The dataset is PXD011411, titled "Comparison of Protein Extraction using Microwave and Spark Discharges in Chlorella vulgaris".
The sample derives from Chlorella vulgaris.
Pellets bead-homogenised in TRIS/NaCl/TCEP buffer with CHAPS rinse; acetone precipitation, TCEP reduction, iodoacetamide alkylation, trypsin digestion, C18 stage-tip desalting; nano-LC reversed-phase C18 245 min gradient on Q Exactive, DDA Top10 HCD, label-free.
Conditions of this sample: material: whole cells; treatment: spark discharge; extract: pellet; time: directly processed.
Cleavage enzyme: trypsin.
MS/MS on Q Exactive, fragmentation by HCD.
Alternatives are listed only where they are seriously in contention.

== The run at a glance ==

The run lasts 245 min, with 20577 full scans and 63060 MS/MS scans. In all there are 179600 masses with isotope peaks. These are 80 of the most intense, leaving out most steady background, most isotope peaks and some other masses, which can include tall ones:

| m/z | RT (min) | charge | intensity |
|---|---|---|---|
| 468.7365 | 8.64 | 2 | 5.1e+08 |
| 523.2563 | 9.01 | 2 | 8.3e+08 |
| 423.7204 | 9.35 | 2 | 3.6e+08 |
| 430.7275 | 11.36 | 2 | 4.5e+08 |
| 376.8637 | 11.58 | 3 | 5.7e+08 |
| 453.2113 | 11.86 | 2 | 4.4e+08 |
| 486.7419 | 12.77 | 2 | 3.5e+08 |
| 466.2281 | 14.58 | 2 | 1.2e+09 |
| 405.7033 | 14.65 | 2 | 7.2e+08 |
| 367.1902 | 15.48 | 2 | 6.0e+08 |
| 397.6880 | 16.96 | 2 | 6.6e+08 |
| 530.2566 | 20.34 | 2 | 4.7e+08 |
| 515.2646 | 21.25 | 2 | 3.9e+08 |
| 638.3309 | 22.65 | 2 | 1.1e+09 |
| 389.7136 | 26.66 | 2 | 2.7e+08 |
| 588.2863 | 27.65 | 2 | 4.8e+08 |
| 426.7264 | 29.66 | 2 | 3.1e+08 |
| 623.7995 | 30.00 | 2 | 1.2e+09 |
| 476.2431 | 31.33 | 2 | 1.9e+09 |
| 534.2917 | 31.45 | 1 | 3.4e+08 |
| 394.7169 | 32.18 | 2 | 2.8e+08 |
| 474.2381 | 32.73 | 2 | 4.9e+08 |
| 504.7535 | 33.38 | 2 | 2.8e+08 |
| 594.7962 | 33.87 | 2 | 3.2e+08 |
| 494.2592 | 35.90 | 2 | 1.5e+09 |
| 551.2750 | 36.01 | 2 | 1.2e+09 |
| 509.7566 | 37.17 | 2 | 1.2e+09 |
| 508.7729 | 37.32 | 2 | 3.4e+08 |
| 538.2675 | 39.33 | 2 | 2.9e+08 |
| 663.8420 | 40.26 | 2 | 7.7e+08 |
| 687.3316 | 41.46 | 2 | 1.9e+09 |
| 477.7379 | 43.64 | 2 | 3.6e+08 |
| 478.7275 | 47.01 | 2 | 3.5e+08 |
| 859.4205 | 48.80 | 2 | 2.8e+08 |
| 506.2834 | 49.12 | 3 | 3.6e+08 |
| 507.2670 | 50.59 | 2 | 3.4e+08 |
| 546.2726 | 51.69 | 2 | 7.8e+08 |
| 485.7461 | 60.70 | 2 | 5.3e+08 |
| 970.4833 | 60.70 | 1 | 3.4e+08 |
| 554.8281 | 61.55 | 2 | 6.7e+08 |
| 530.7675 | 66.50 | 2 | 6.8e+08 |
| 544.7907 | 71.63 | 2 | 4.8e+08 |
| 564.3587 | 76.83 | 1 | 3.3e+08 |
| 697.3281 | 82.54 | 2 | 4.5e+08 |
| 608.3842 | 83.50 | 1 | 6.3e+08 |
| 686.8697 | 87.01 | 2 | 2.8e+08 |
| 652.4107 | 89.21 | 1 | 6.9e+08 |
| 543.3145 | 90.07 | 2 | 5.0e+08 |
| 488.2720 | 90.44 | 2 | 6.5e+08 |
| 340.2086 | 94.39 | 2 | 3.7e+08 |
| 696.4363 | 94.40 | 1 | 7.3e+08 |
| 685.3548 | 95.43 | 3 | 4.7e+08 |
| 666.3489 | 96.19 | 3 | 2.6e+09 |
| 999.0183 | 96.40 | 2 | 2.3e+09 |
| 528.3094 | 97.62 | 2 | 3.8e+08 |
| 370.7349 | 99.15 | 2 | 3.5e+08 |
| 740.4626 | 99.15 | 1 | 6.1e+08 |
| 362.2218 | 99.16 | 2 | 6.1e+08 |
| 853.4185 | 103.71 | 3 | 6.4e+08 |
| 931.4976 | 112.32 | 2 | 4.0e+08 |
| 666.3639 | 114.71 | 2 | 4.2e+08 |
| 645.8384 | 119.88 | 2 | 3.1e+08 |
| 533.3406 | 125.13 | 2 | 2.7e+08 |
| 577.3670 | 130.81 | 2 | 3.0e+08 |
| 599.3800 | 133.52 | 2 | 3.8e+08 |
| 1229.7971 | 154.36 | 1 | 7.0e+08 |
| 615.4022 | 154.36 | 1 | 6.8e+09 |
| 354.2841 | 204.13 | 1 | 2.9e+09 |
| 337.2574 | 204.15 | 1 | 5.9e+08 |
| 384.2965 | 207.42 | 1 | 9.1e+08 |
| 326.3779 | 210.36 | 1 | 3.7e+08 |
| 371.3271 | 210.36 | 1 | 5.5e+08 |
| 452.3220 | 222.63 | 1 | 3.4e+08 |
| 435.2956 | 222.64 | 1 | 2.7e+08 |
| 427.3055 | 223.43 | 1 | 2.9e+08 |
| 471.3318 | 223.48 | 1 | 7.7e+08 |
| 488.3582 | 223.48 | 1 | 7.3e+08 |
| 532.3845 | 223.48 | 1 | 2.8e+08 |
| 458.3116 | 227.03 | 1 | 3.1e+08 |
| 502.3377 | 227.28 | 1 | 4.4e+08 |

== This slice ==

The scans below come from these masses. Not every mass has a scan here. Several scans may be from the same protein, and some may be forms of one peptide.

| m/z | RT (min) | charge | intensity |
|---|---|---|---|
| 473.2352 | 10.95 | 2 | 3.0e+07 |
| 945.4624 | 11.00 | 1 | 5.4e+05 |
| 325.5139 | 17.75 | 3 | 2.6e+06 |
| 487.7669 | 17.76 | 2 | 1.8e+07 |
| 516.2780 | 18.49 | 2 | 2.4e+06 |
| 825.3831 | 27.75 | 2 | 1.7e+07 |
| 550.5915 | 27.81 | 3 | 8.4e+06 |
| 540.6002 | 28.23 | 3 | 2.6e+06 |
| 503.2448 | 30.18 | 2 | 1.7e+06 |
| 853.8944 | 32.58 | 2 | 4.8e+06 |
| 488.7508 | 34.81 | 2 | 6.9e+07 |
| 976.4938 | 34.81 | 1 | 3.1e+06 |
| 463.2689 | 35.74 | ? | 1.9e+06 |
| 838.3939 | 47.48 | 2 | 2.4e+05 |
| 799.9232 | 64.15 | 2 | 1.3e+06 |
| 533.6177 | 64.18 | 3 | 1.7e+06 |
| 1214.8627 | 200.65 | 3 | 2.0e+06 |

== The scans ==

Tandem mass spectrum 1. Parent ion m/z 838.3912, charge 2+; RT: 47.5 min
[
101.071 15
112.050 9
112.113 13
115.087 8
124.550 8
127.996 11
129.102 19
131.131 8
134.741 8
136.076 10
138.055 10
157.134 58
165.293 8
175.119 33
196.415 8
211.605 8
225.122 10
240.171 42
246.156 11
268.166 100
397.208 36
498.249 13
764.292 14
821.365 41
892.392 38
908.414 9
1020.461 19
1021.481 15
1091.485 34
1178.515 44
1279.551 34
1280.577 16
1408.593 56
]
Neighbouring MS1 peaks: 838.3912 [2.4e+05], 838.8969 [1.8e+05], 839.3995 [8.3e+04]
Rank 1: (+26.02)-LQETSAQATEESEAR (0.85)
From: Uncharacterized protein (D9Q98_004762, A0A9D4YXR7)
Fragment matches:
* 101.071 = immonium Q
* 112.113 = a1
* 175.119 = y1
* 240.171 = a2
* 246.156 = y2
* 268.166 = b2
* 397.208 = b3
* 498.249 = b4
* 821.365 = y7
* 892.392 = y8
* 1020.461 = y9
* 1091.485 = y10
* 1178.515 = y11
* 1279.551 = y12
* 1408.593 = y13

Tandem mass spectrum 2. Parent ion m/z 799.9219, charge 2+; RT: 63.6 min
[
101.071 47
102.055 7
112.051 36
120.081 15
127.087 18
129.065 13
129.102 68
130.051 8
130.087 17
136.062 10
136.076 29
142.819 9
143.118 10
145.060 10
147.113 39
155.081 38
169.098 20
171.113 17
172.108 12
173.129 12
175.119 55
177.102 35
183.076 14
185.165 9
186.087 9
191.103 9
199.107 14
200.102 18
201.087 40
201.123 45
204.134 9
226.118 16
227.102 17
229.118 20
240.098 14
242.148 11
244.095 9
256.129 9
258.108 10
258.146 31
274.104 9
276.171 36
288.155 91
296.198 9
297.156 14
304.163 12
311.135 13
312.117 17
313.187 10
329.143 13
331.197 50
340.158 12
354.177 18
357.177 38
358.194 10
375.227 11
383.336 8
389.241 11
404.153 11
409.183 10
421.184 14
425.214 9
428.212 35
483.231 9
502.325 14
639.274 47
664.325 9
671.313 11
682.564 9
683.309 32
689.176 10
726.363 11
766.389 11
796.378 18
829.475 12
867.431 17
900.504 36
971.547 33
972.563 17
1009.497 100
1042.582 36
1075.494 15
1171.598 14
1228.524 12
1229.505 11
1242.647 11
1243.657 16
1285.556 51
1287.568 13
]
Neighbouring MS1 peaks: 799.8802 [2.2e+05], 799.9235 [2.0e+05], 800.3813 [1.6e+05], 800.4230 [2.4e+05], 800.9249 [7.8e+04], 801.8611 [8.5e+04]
Rank 1: VEQAEAAAQQALIEK (0.99)
From: Uncharacterized protein (D9Q98_004762, A0A9D4YXR7)
Fragment matches:
* 101.071 = immonium Q
* 102.055 = immonium E
* 129.102 = y1-H2O
* 130.087 = y1-NH3
* 147.113 = y1
* 201.123 = a2
* 229.118 = b2
* 258.146 = y2-H2O
* 311.135 = int EQA-H2O
* 313.187 = int QAL
* 329.143 = int EQA
* 357.177 = b3
* 389.241 = y3
* 428.212 = b4
* 502.325 = y4
* 829.475 = y7
* 900.504 = y8
* 971.547 = y9
* 1042.582 = y10
* 1242.647 = y12
* 1243.657 = y12 13C

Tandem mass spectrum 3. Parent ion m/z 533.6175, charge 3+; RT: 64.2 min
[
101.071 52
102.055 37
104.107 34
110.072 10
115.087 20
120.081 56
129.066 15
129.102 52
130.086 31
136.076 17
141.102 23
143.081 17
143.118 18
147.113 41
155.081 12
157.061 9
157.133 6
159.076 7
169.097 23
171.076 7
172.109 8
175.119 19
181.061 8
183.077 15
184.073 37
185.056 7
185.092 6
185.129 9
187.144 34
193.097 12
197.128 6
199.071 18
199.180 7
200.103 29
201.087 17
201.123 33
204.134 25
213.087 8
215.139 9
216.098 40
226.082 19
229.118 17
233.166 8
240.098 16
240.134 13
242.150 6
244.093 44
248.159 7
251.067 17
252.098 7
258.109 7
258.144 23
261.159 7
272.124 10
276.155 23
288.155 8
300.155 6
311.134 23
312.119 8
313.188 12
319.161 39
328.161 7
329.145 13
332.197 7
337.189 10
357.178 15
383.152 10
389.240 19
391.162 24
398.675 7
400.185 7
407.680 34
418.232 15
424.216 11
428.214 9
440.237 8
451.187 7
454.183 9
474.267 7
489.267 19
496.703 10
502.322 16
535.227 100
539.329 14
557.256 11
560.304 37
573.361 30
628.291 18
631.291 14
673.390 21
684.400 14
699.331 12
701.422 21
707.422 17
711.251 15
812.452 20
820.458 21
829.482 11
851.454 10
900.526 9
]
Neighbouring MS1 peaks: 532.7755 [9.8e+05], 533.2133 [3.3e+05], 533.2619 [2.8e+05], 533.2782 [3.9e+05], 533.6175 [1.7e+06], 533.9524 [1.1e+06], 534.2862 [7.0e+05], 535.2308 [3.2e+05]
Same neutral mass as scan 2, in a different charge state. Recurring here: scan 2's b2, b3, b4, y1, y3, y4 and y7.
Rank 1: VEQAEAAAQQALIEK (0.99)
From: Uncharacterized protein (D9Q98_004762, A0A9D4YXR7)
Fragment matches:
* 101.071 = immonium Q
* 102.055 = immonium E
* 129.102 = y1-H2O
* 130.086 = y1-NH3
* 147.113 = y1
* 201.123 = a2
* 229.118 = b2
* 258.144 = y2-H2O
* 272.124 = int AEA
* 276.155 = y2
* 311.134 = int EQA-H2O
* 313.188 = int QAL
* 328.161 = int AQQ
* 329.145 = int EQA
* 357.178 = b3
* 389.240 = y3
* 400.185 = int QAEA
* 428.214 = b4
* 502.322 = y4
* 557.256 = b5
* 573.361 = y5
* 628.291 = b6
* 684.400 = y6-NH3
* 699.331 = b7
* 701.422 = y6
* 812.452 = y7-NH3
* 829.482 = y7

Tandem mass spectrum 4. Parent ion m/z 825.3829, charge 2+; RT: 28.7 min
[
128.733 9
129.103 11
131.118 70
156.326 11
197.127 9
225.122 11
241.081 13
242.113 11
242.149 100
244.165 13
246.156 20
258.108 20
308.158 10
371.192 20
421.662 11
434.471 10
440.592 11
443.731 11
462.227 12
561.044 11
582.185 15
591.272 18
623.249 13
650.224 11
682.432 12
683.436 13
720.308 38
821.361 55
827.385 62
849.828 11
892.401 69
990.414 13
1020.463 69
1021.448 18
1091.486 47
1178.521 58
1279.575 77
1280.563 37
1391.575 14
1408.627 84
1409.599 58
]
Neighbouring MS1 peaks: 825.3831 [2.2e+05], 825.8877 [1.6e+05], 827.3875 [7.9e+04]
Compared with scan 1, the neutral mass is about 26.02 Da lighter. The peaks in common include that scan's y2, y7, y8, y9, y10, y11 and y12. Shifted by that mass: scan 1's b2 to 242.149, b3 to 371.192.
Rank 1: LQETSAQATEESEAR (0.99)
From: Uncharacterized protein (D9Q98_004762, A0A9D4YXR7)
Fragment matches:
* 225.122 = b2-NH3
* 242.149 = b2
* 246.156 = y2
* 258.108 = int QE
* 371.192 = b3
* 462.227 = y4
* 591.272 = y5
* 720.308 = y6
* 821.361 = y7
* 892.401 = y8
* 1020.463 = y9
* 1091.486 = y10
* 1178.521 = y11
* 1279.575 = y12
* 1391.575 = y13-NH3
* 1408.627 = y13

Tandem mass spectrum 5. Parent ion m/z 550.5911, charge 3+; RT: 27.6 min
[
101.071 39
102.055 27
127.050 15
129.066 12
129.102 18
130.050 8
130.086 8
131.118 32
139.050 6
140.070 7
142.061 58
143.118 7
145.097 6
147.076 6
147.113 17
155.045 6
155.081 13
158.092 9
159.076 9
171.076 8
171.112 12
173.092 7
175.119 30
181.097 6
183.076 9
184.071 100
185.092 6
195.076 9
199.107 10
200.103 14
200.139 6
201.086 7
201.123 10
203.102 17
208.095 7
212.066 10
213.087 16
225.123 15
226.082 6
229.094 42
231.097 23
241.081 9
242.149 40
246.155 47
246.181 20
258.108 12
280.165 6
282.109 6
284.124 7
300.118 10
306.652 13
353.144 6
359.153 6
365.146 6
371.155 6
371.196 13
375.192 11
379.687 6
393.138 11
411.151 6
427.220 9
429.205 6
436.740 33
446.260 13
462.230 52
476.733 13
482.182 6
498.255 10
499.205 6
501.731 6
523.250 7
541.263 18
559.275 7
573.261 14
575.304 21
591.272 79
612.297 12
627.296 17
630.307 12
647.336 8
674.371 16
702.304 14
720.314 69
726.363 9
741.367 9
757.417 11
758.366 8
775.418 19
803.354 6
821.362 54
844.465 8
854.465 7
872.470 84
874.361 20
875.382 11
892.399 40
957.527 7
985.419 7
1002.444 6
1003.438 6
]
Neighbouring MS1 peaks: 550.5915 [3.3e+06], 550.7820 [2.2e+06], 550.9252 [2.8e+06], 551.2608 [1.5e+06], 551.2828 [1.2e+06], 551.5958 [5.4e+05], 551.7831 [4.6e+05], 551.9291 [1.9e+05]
Same neutral mass as scan 4, in a different charge state. Shared peaks include that scan's b2, b3, y2, y4, y5, y6, y7 and y8.
Rank 1: LQETSAQATEESEAR (0.99)
From: Uncharacterized protein (D9Q98_004762, A0A9D4YXR7)
Fragment matches:
* 101.071 = immonium Q
* 102.055 = immonium E
* 158.092 = y1-NH3
* 175.119 = y1
* 225.123 = b2-NH3
* 242.149 = b2
* 246.155 = y2
* 359.153 = int QET
* 371.196 = b3
* 462.230 = y4
* 501.731 = y9-H2O²⁺
* 541.263 = b5-H2O
* 559.275 = b5
* 573.261 = y5-H2O
* 591.272 = y5
* 612.297 = b6-H2O
* 630.307 = b6
* 702.304 = y6-H2O
* 720.314 = y6
* 758.366 = b7
* 803.354 = y7-H2O
* 821.362 = y7
* 892.399 = y8
* 1002.444 = y9-H2O
* 1003.438 = y9-NH3

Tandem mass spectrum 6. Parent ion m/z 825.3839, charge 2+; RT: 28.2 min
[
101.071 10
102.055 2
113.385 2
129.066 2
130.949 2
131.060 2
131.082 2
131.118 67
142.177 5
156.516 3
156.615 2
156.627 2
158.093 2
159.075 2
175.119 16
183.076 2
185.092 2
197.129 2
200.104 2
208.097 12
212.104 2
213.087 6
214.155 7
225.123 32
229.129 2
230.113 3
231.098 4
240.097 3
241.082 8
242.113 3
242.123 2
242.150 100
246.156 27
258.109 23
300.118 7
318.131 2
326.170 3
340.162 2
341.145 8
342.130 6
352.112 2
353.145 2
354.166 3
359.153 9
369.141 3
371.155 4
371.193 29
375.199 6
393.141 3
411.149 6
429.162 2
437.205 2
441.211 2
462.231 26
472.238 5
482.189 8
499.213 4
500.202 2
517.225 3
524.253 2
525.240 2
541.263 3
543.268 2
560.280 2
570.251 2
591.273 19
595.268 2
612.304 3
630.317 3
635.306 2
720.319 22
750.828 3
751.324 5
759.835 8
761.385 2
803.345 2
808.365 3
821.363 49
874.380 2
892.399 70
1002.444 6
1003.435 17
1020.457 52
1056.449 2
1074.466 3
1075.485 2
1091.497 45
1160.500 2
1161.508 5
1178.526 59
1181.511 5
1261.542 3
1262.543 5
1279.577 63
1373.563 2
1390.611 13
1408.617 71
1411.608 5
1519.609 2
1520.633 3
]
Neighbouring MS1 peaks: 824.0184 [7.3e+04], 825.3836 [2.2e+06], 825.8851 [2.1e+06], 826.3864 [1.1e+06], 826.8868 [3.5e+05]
Same neutral mass as scan 5, in a different charge state. Recurring here: that scan's b3, y1, y2, y4, y5, y6, y7 and y8.
Rank 1: LQETSAQATEESEAR (0.99)
From: Uncharacterized protein (D9Q98_004762, A0A9D4YXR7)
Fragment matches:
* 101.071 = immonium Q
* 102.055 = immonium E
* 131.082 = int SA-CO
* 158.093 = y1-NH3
* 159.075 = int SA
* 175.119 = y1
* 200.104 = int AQ
* 213.087 = int ET-H2O
* 214.155 = a2
* 225.123 = b2-NH3
* 229.129 = y2-NH3
* 230.113 = int QE-CO
* 231.098 = int ET
* 240.097 = int QE-H2O
* 242.150 = b2
* 246.156 = y2
* 258.109 = int QE
* 300.118 = int ETS-H2O
* 318.131 = int ETS
* 354.166 = b3-NH3
* 371.193 = b3
* 375.199 = y3
* 462.231 = y4
* 472.238 = b4
* 541.263 = b5-H2O
* 591.273 = y5
* 612.304 = b6-H2O
* 720.319 = y6
* 759.835 = y14-H2O²⁺
* 803.345 = y7-H2O
* 821.363 = y7
* 892.399 = y8
* 1002.444 = y9-H2O
* 1003.435 = y9-NH3
* 1020.457 = y9
* 1074.466 = y10-NH3
* 1091.497 = y10
* 1161.508 = y11-NH3
* 1178.526 = y11
* 1262.543 = y12-NH3
* 1279.577 = y12
* 1390.611 = y13-H2O
* 1408.617 = y13

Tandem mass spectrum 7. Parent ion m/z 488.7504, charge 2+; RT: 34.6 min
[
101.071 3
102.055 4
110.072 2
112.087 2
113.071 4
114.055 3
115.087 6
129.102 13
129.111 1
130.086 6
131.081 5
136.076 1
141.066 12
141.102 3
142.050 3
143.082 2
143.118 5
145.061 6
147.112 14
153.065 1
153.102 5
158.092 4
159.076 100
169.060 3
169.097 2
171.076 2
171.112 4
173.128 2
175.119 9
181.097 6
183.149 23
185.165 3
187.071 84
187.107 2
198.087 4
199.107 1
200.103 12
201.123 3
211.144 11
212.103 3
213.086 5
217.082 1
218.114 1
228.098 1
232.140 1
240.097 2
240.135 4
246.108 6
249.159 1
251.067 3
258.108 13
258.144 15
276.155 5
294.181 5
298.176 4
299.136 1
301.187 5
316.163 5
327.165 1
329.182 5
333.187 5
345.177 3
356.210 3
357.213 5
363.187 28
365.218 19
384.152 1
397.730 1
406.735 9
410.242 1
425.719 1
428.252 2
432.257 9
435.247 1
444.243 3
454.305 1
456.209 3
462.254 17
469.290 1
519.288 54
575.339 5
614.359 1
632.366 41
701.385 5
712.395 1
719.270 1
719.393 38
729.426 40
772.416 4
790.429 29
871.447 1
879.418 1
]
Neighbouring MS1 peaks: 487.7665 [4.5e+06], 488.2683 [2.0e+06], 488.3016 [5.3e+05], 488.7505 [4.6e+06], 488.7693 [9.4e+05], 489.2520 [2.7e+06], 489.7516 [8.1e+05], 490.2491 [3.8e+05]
Rank 1: DAASGLVSEK (0.99)
From: Uncharacterized protein (D9Q98_004762, A0A9D4YXR7)
Fragment matches:
* 102.055 = immonium E
* 115.087 = int AA-CO
* 129.102 = y1-H2O
* 130.086 = y1-NH3
* 143.082 = int AA
* 143.118 = int GL-CO
* 145.061 = int SG
* 147.112 = y1
* 159.076 = a2
* 169.060 = b2-H2O
* 169.097 = int VS-H2O
* 171.112 = int GL
* 187.071 = b2
* 187.107 = int VS
* 217.082 = int SE
* 240.097 = b3-H2O
* 258.108 = b3
* 258.144 = y2-H2O
* 276.155 = y2
* 329.182 = int ASGL
* 345.177 = y3-H2O
* 357.213 = int SGLV
* 363.187 = y3
* 384.152 = b5-H2O
* 444.243 = y4-H2O
* 462.254 = y4
* 575.339 = y5
* 632.366 = y6
* 701.385 = y7-H2O
* 719.393 = y7
* 772.416 = y8-H2O
* 790.429 = y8

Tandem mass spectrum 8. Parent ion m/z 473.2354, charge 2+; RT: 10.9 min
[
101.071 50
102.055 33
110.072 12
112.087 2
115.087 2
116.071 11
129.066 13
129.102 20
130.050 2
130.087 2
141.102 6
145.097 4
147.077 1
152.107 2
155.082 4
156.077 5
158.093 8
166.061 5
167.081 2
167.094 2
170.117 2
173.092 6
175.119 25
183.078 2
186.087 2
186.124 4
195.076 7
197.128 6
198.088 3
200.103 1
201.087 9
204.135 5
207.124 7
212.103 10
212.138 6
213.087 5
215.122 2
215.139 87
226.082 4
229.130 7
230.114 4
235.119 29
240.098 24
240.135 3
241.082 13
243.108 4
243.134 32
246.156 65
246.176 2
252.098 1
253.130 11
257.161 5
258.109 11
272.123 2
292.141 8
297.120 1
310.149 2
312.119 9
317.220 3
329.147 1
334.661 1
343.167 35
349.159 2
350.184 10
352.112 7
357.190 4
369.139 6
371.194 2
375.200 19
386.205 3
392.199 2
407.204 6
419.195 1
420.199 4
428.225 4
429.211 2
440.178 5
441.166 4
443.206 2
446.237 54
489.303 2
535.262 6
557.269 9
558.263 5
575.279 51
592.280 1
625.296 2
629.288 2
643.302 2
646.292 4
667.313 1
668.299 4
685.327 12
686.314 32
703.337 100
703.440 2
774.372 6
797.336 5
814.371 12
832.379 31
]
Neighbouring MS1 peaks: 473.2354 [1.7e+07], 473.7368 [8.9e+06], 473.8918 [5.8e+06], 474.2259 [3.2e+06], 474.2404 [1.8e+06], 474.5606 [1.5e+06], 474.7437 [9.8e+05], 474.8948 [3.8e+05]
Rank 1: LEQEAEAR (0.99)
From: Uncharacterized protein (D9Q98_004762, A0A9D4YXR7)
Fragment matches:
* 101.071 = immonium Q
* 102.055 = immonium E
* 112.087 = immonium R-NH3
* 158.093 = y1-NH3
* 173.092 = int EA-CO
* 175.119 = y1
* 183.078 = int EA-H2O
* 201.087 = int EA
* 215.139 = a2
* 229.130 = y2-NH3
* 230.114 = int EQ-CO
* 240.098 = int EQ-H2O
* 243.134 = b2
* 246.156 = y2
* 258.109 = int EQ
* 272.123 = int AEA
* 329.147 = int QEA
* 343.167 = y6-H2O²⁺
* 357.190 = y3-H2O
* 371.194 = b3
* 375.200 = y3
* 428.225 = y4-H2O
* 429.211 = y4-NH3
* 446.237 = y4
* 557.269 = y5-H2O
* 575.279 = y5
* 685.327 = y6-H2O
* 686.314 = y6-NH3
* 703.337 = y6
* 814.371 = y7-H2O
* 832.379 = y7

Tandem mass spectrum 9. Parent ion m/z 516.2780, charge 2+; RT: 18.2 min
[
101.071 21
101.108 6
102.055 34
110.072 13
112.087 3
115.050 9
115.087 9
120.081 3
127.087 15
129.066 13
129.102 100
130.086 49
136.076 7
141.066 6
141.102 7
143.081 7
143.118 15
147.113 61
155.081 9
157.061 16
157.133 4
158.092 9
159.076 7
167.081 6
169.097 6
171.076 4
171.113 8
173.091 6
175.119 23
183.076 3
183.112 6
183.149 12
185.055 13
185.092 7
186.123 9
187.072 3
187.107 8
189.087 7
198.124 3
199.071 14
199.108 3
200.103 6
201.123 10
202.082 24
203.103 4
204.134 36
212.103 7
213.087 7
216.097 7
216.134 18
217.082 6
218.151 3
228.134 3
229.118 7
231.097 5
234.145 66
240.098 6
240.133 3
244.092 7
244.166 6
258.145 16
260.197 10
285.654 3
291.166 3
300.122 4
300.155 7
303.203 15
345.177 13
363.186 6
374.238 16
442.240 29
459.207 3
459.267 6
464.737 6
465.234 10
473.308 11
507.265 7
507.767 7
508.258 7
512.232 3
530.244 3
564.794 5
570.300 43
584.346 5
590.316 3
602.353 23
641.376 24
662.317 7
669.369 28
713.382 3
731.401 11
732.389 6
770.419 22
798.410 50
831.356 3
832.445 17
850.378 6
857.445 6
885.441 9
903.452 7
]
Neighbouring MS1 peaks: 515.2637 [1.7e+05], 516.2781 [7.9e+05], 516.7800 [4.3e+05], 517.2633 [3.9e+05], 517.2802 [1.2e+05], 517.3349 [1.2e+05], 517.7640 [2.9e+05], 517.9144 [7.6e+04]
Rank 1: (+57.02)-RLDQVESK (0.50) / RLD(+57.02)QVESK (0.05)
These differ only in where the modification sits.
From: Uncharacterized protein (D9Q98_004762, A0A9D4YXR7), if the peptide is right
Fragment matches (best match):
* 101.071 = immonium Q
* 101.108 = immonium K
* 102.055 = immonium E
* 112.087 = immonium R-NH3
* 129.102 = y1-H2O
* 130.086 = y1-NH3
* 147.113 = y1
* 216.134 = y2-H2O
* 234.145 = y2
* 285.654 = b4²⁺
* 345.177 = y3-H2O
* 363.186 = y3
* 442.240 = b3
* 507.767 = precursor-NH3²⁺
* 570.300 = b4
* 590.316 = y5
* 641.376 = a5
* 669.369 = b5
* 770.419 = a6
* 798.410 = b6
* 857.445 = a7
* 885.441 = b7

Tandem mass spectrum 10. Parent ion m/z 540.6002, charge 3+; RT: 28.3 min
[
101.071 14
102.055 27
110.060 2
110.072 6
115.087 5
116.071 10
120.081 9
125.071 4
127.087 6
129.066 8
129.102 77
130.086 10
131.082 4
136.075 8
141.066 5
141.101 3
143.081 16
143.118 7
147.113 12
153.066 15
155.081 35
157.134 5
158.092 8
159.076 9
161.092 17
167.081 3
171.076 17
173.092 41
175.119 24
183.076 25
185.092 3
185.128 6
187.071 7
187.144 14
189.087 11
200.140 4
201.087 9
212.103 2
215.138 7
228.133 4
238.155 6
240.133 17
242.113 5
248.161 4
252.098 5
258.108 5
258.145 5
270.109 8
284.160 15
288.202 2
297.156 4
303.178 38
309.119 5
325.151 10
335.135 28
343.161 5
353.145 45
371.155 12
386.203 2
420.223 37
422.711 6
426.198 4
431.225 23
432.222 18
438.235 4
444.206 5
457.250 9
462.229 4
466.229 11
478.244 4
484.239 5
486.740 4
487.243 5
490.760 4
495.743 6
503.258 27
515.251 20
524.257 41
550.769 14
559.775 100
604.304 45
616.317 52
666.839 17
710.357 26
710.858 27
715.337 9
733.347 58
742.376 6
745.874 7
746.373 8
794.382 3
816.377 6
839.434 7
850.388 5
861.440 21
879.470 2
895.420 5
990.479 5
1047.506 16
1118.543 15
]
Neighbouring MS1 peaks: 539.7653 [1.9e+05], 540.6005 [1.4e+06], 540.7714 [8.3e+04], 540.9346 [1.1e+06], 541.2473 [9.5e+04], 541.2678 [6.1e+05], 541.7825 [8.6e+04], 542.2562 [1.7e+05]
Rank 1: EASTLAGEKETAEQR (0.99)
From: Uncharacterized protein (D9Q98_004762, A0A9D4YXR7)
Fragment matches:
* 101.071 = immonium Q
* 102.055 = a1
* 129.066 = int AG
* 131.082 = int AS-CO
* 141.066 = int AS-H2O
* 157.134 = int LA-CO
* 158.092 = y1-NH3
* 159.076 = int AS
* 161.092 = int ST-CO
* 171.076 = int ST-H2O
* 173.092 = a2
* 175.119 = y1
* 183.076 = b2-H2O
* 185.128 = int LA
* 187.071 = int GE
* 187.144 = int TL-CO
* 189.087 = int ST
* 201.087 = b2
* 215.138 = int TL
* 240.133 = int EK-H2O
* 258.108 = int EQ
* 258.145 = int EK
* 270.109 = b3-H2O
* 303.178 = y2
* 371.155 = b4-H2O
* 386.203 = int AGEK
* 422.711 = y7-NH3²⁺
* 431.225 = y7²⁺
* 432.222 = y3
* 444.206 = int GEKE
* 484.239 = b5-H2O
* 486.740 = y8-H2O²⁺
* 487.243 = y8-H2O²⁺ 13C
* 495.743 = y8²⁺
* 503.258 = y4
* 515.251 = y9-H2O²⁺
* 524.257 = y9²⁺
* 559.775 = y10²⁺
* 604.304 = y5
* 616.317 = y11²⁺
* 666.839 = y12²⁺
* 710.357 = y13²⁺
* 710.858 = y13²⁺ 13C
* 715.337 = y6-H2O
* 733.347 = y6
* 745.874 = y14²⁺
* 746.373 = y14²⁺ 13C
* 861.440 = y7
* 990.479 = y8
* 1047.506 = y9
* 1118.543 = y10

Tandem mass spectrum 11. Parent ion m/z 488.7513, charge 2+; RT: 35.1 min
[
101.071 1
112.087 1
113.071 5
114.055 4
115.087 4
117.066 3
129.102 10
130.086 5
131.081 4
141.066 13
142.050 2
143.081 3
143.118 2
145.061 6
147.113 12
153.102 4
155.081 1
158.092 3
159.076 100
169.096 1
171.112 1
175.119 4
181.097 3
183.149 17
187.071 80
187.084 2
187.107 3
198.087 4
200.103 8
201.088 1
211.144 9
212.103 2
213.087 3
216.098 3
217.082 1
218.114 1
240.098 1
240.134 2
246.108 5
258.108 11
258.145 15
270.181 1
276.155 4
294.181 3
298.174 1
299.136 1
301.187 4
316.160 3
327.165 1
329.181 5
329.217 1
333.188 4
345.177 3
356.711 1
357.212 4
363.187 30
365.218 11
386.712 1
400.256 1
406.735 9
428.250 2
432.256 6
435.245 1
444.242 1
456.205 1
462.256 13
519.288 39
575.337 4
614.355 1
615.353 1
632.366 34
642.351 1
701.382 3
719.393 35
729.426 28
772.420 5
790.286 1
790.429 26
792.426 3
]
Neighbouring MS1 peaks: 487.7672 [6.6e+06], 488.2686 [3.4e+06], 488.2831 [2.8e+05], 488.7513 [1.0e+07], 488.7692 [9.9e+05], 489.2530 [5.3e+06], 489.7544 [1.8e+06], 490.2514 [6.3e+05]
The same precursor as scan 7. The peaks in common include that scan's y1, y2, y3, y4, y5, y6, y7 and y8.
Rank 1: DAASGLVSEK (0.99)
From: Uncharacterized protein (D9Q98_004762, A0A9D4YXR7)
Fragment matches:
* 115.087 = int AA-CO
* 117.066 = int SG-CO
* 129.102 = y1-H2O
* 130.086 = y1-NH3
* 143.081 = int AA
* 143.118 = int GL-CO
* 145.061 = int SG
* 147.113 = y1
* 159.076 = a2
* 169.096 = int VS-H2O
* 171.112 = int GL
* 187.071 = b2
* 187.107 = int VS
* 198.087 = int ASG-H2O
* 216.098 = int ASG
* 217.082 = int SE
* 240.098 = b3-H2O
* 258.108 = b3
* 258.145 = y2-H2O
* 270.181 = int GLV
* 276.155 = y2
* 329.181 = int ASGL
* 345.177 = y3-H2O
* 357.212 = int SGLV
* 363.187 = y3
* 386.712 = y8-H2O²⁺
* 444.242 = y4-H2O
* 462.256 = y4
* 575.337 = y5
* 614.355 = y6-H2O
* 632.366 = y6
* 701.382 = y7-H2O
* 719.393 = y7
* 772.420 = y8-H2O
* 790.429 = y8

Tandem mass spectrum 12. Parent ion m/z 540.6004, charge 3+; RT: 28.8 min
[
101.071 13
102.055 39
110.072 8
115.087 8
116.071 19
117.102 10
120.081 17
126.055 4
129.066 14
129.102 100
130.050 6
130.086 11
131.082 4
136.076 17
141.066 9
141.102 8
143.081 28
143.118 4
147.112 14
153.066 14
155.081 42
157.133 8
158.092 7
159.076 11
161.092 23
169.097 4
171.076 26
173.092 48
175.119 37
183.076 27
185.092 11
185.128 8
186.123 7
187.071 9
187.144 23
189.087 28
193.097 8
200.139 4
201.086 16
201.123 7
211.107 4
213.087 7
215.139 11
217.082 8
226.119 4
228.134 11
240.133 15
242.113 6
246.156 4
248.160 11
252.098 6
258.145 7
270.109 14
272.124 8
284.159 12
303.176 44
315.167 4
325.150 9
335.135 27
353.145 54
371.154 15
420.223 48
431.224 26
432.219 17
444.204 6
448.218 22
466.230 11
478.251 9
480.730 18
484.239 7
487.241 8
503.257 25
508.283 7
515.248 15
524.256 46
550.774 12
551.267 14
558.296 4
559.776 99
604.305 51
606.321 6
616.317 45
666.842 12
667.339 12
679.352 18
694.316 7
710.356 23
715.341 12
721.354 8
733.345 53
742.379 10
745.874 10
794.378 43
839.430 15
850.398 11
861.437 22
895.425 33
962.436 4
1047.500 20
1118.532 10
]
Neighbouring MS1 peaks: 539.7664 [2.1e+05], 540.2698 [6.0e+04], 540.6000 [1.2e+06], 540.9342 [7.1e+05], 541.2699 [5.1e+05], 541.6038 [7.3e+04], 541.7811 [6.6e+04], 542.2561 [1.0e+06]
The same precursor as scan 10. Recurring here: that scan's y9, y9²⁺, y10, y10²⁺, y11²⁺, y12²⁺, y13²⁺ and y14²⁺.
Rank 1: EASTLAGEKETAEQR (0.99)
From: Uncharacterized protein (D9Q98_004762, A0A9D4YXR7)
Fragment matches:
* 101.071 = immonium Q
* 102.055 = a1
* 129.066 = int AG
* 131.082 = int AS-CO
* 141.066 = int AS-H2O
* 157.133 = int LA-CO
* 158.092 = y1-NH3
* 159.076 = int AS
* 161.092 = int ST-CO
* 171.076 = int ST-H2O
* 173.092 = a2
* 175.119 = y1
* 183.076 = b2-H2O
* 185.128 = int LA
* 187.071 = int GE
* 187.144 = int TL-CO
* 189.087 = int ST
* 201.086 = b2
* 215.139 = int TL
* 240.133 = int EK-H2O
* 258.145 = int EK
* 270.109 = b3-H2O
* 303.176 = y2
* 315.167 = int GEK
* 371.154 = b4-H2O
* 431.224 = y7²⁺
* 432.219 = y3
* 484.239 = b5-H2O
* 503.257 = y4
* 515.248 = y9-H2O²⁺
* 524.256 = y9²⁺
* 550.774 = y10-H2O²⁺
* 551.267 = y10-NH3²⁺
* 559.776 = y10²⁺
* 604.305 = y5
* 616.317 = y11²⁺
* 666.842 = y12²⁺
* 667.339 = y12²⁺ 13C
* 710.356 = y13²⁺
* 715.341 = y6-H2O
* 733.345 = y6
* 745.874 = y14²⁺
* 861.437 = y7
* 1047.500 = y9
* 1118.532 = y10

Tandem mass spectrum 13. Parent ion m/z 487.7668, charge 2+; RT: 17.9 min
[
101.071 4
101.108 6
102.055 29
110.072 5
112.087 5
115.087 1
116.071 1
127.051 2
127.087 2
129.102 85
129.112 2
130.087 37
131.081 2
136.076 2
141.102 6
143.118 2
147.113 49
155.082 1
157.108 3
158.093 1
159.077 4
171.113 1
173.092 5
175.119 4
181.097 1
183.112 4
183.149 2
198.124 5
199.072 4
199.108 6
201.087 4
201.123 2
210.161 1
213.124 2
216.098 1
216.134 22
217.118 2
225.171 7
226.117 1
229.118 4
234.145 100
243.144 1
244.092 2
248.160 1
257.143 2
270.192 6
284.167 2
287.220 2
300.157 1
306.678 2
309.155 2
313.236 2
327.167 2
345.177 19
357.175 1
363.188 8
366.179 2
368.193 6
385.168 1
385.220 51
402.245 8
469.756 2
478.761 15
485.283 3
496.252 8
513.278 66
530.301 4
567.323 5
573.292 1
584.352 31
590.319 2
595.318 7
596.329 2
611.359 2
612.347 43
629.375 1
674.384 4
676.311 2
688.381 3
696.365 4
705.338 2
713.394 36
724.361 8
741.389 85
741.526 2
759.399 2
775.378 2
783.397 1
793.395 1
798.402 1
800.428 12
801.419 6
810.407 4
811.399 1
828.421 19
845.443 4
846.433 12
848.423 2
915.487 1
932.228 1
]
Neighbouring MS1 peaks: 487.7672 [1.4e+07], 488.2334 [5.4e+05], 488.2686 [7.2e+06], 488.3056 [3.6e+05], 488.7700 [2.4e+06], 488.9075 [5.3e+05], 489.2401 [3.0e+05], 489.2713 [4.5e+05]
Rank 1: RLDQVESK (0.99)
From: Uncharacterized protein (D9Q98_004762, A0A9D4YXR7)
Fragment matches:
* 101.071 = immonium Q
* 101.108 = immonium K
* 102.055 = immonium E
* 112.087 = immonium R-NH3
* 129.102 = y1-H2O
* 129.112 = a1
* 130.087 = y1-NH3
* 147.113 = y1
* 201.123 = int LD-CO
* 216.098 = int DQ-CO
* 216.134 = y2-H2O
* 217.118 = y2-NH3
* 229.118 = int LD
* 234.145 = y2
* 244.092 = int DQ
* 257.143 = b4²⁺
* 270.192 = b2
* 306.678 = b5²⁺
* 345.177 = y3-H2O
* 357.175 = int LDQ
* 363.188 = y3
* 368.193 = b3-NH3
* 385.220 = b3
* 478.761 = precursor-H2O²⁺
* 485.283 = a4
* 496.252 = b4-NH3
* 513.278 = b4
* 573.292 = y5-NH3
* 584.352 = a5
* 590.319 = y5
* 595.318 = b5-NH3
* 612.347 = b5
* 705.338 = y6
* 713.394 = a6
* 724.361 = b6-NH3
* 741.389 = b6
* 800.428 = a7
* 810.407 = b7-H2O
* 811.399 = b7-NH3
* 828.421 = b7

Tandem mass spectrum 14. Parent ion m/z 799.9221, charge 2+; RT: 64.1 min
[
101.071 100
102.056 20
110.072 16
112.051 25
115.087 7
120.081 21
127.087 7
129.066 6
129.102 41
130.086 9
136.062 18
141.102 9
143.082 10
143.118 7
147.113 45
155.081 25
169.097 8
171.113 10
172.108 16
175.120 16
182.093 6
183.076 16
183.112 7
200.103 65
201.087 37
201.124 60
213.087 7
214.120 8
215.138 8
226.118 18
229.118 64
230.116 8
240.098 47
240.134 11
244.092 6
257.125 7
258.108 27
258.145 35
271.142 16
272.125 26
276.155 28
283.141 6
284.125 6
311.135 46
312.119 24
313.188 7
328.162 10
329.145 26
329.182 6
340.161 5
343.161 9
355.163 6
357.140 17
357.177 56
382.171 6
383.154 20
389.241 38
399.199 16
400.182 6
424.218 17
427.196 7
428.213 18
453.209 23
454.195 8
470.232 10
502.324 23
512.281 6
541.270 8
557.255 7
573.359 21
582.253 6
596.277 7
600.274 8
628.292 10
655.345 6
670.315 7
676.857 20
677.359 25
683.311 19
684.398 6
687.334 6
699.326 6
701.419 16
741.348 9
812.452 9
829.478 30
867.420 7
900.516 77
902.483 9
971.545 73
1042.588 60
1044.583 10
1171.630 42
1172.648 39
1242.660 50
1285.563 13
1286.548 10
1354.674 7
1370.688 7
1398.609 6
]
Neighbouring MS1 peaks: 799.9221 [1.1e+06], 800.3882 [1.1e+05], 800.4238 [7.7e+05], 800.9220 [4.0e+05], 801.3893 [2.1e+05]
The same precursor as scan 2. Recurring here: scan 2's y1, y3, y4, y7, y8, y9, y10 and y12.
Rank 1: VEQAEAAAQQALIEK (0.99)
From: Uncharacterized protein (D9Q98_004762, A0A9D4YXR7)
Fragment matches:
* 101.071 = immonium Q
* 102.056 = immonium E
* 115.087 = int AA-CO
* 129.102 = y1-H2O
* 130.086 = y1-NH3
* 143.082 = int AA
* 147.113 = y1
* 172.108 = int QA-CO
* 183.076 = int AE-H2O
* 200.103 = int QA
* 201.087 = int AE
* 201.124 = a2
* 214.120 = int AAA
* 229.118 = b2
* 240.098 = int EQ-H2O
* 257.125 = int QQ
* 258.108 = int EQ
* 258.145 = y2-H2O
* 271.142 = int AAQ
* 272.125 = int AEA
* 276.155 = y2
* 311.135 = int EQA-H2O
* 313.188 = int QAL
* 328.162 = int AQQ
* 329.145 = int EQA
* 329.182 = a3
* 343.161 = int AEAA
* 357.177 = b3
* 389.241 = y3
* 399.199 = int AAQQ
* 400.182 = int QAEA
* 428.213 = b4
* 502.324 = y4
* 557.255 = b5
* 573.359 = y5
* 628.292 = b6
* 676.857 = y13-H2O²⁺
* 677.359 = y13-NH3²⁺
* 684.398 = y6-NH3
* 699.326 = b7
* 701.419 = y6
* 812.452 = y7-NH3
* 829.478 = y7
* 900.516 = y8
* 971.545 = y9
* 1042.588 = y10
* 1171.630 = y11
* 1242.660 = y12

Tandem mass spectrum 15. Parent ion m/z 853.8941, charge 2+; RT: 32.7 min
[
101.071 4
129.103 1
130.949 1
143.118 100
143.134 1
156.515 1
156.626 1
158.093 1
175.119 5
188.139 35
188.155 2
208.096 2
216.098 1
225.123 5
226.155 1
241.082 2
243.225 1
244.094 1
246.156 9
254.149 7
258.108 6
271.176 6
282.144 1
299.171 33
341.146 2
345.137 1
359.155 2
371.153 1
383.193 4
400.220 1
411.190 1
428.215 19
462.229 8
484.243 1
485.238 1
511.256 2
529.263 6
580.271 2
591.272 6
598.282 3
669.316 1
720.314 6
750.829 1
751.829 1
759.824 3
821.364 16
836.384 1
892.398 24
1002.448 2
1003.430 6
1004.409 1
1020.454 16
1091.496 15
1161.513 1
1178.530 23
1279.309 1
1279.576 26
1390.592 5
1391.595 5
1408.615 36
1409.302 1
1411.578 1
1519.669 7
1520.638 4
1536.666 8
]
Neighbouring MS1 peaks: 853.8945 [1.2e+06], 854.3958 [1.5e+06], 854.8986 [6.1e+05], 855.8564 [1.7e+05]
Relative to scan 6, this peptide measures about 57.02 Da heavier. The peaks in common include that scan's y6, y7, y8, y9, y10, y11, y12 and y13. Moved by the same mass: that scan's b2 to 299.171, b3 to 428.215, b4 to 529.263.
Rank 1: (+57.02)-LQETSAQATEESEAR (0.70)
From: Uncharacterized protein (D9Q98_004762, A0A9D4YXR7), if the peptide is right
Fragment matches:
* 101.071 = immonium Q
* 143.118 = a1
* 158.093 = y1-NH3
* 175.119 = y1
* 246.156 = y2
* 258.108 = int QE
* 271.176 = a2
* 282.144 = b2-NH3
* 299.171 = b2
* 341.146 = int QET-H2O
* 359.155 = int QET
* 400.220 = a3
* 411.190 = y7²⁺
* 428.215 = b3
* 462.229 = y4
* 511.256 = b4-H2O
* 529.263 = b4
* 591.272 = y5
* 598.282 = b5-H2O
* 669.316 = b6-H2O
* 720.314 = y6
* 821.364 = y7
* 892.398 = y8
* 1002.448 = y9-H2O
* 1003.430 = y9-NH3
* 1020.454 = y9
* 1091.496 = y10
* 1161.513 = y11-NH3
* 1178.530 = y11
* 1279.576 = y12
* 1390.592 = y13-H2O
* 1391.595 = y13-NH3
* 1408.615 = y13
* 1536.666 = y14

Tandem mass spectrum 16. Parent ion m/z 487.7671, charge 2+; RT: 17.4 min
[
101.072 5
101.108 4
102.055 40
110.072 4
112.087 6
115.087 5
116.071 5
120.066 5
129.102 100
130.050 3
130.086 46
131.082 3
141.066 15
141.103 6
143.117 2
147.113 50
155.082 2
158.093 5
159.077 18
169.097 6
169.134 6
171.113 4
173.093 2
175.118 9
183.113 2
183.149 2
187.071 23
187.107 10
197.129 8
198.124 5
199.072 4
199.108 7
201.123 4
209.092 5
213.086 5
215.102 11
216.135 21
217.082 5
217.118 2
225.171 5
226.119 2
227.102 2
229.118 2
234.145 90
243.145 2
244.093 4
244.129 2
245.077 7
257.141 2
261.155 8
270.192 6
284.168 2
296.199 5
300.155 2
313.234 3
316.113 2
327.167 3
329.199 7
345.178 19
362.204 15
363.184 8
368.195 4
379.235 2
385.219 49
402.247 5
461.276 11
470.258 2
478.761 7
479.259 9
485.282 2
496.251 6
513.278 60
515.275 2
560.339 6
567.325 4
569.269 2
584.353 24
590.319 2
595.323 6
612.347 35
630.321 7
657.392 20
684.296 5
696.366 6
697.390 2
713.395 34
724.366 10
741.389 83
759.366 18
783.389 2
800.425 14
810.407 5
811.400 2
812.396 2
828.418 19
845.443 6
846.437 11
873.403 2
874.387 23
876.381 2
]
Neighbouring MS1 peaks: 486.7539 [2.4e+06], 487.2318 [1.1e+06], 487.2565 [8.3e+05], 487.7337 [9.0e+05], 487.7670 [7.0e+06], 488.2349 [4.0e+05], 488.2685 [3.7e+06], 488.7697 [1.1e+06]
The same precursor as scan 13. Recurring here: scan 13's b4²⁺, b5, b6, b7, y1, y2, y3 and y5.
Rank 1: RLDQVESK (0.99)
From: Uncharacterized protein (D9Q98_004762, A0A9D4YXR7)
Fragment matches:
* 101.072 = immonium Q
* 101.108 = immonium K
* 102.055 = immonium E
* 112.087 = immonium R-NH3
* 129.102 = y1-H2O
* 130.086 = y1-NH3
* 147.113 = y1
* 199.072 = int ES-H2O
* 201.123 = int LD-CO
* 216.135 = y2-H2O
* 217.082 = int ES
* 217.118 = y2-NH3
* 229.118 = int LD
* 234.145 = y2
* 244.093 = int DQ
* 257.141 = b4²⁺
* 270.192 = b2
* 345.178 = y3-H2O
* 363.184 = y3
* 368.195 = b3-NH3
* 385.219 = b3
* 478.761 = precursor-H2O²⁺
* 479.259 = precursor-NH3²⁺
* 485.282 = a4
* 496.251 = b4-NH3
* 513.278 = b4
* 584.353 = a5
* 590.319 = y5
* 595.323 = b5-NH3
* 612.347 = b5
* 713.395 = a6
* 724.366 = b6-NH3
* 741.389 = b6
* 800.425 = a7
* 810.407 = b7-H2O
* 811.400 = b7-NH3
* 828.418 = b7

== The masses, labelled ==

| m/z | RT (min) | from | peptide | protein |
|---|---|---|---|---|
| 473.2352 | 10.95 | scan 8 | LEQEAEAR | Uncharacterized protein (A0A9D4YXR7) |
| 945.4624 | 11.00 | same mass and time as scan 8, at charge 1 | LEQEAEAR | Uncharacterized protein (A0A9D4YXR7) |
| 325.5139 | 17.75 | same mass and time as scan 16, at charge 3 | RLDQVESK | Uncharacterized protein (A0A9D4YXR7) |
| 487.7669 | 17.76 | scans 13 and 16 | RLDQVESK | Uncharacterized protein (A0A9D4YXR7) |
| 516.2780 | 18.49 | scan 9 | (+57.02)-RLDQVESK (uncertain) | Uncharacterized protein (A0A9D4YXR7), if the peptide is right |
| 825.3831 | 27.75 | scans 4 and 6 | LQETSAQATEESEAR | Uncharacterized protein (A0A9D4YXR7) |
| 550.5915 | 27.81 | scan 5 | LQETSAQATEESEAR | Uncharacterized protein (A0A9D4YXR7) |
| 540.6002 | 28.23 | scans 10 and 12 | EASTLAGEKETAEQR | Uncharacterized protein (A0A9D4YXR7) |
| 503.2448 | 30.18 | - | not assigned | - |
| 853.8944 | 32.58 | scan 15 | (+57.02)-LQETSAQATEESEAR (uncertain) | Uncharacterized protein (A0A9D4YXR7), if the peptide is right |
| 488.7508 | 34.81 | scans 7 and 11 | DAASGLVSEK | Uncharacterized protein (A0A9D4YXR7) |
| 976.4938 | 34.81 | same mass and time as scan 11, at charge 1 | DAASGLVSEK | Uncharacterized protein (A0A9D4YXR7) |
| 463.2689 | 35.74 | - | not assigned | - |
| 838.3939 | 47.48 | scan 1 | (+26.02)-LQETSAQATEESEAR | Uncharacterized protein (A0A9D4YXR7) |
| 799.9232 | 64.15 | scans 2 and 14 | VEQAEAAAQQALIEK | Uncharacterized protein (A0A9D4YXR7) |
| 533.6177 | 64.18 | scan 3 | VEQAEAAAQQALIEK | Uncharacterized protein (A0A9D4YXR7) |
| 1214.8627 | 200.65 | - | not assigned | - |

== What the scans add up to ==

- Scans 1, 2, 3, 4, 5, 6, 7, 8, 10, 11, 12, 13, 14 and 16: 6 peptides of Uncharacterized protein (D9Q98_004762, A0A9D4YXR7). These scans cover residues 320-334, 340-354, 358-365, 403-412, 422-436 and 479-486 of its 587 residues. Scans 9 and 15 may belong here too.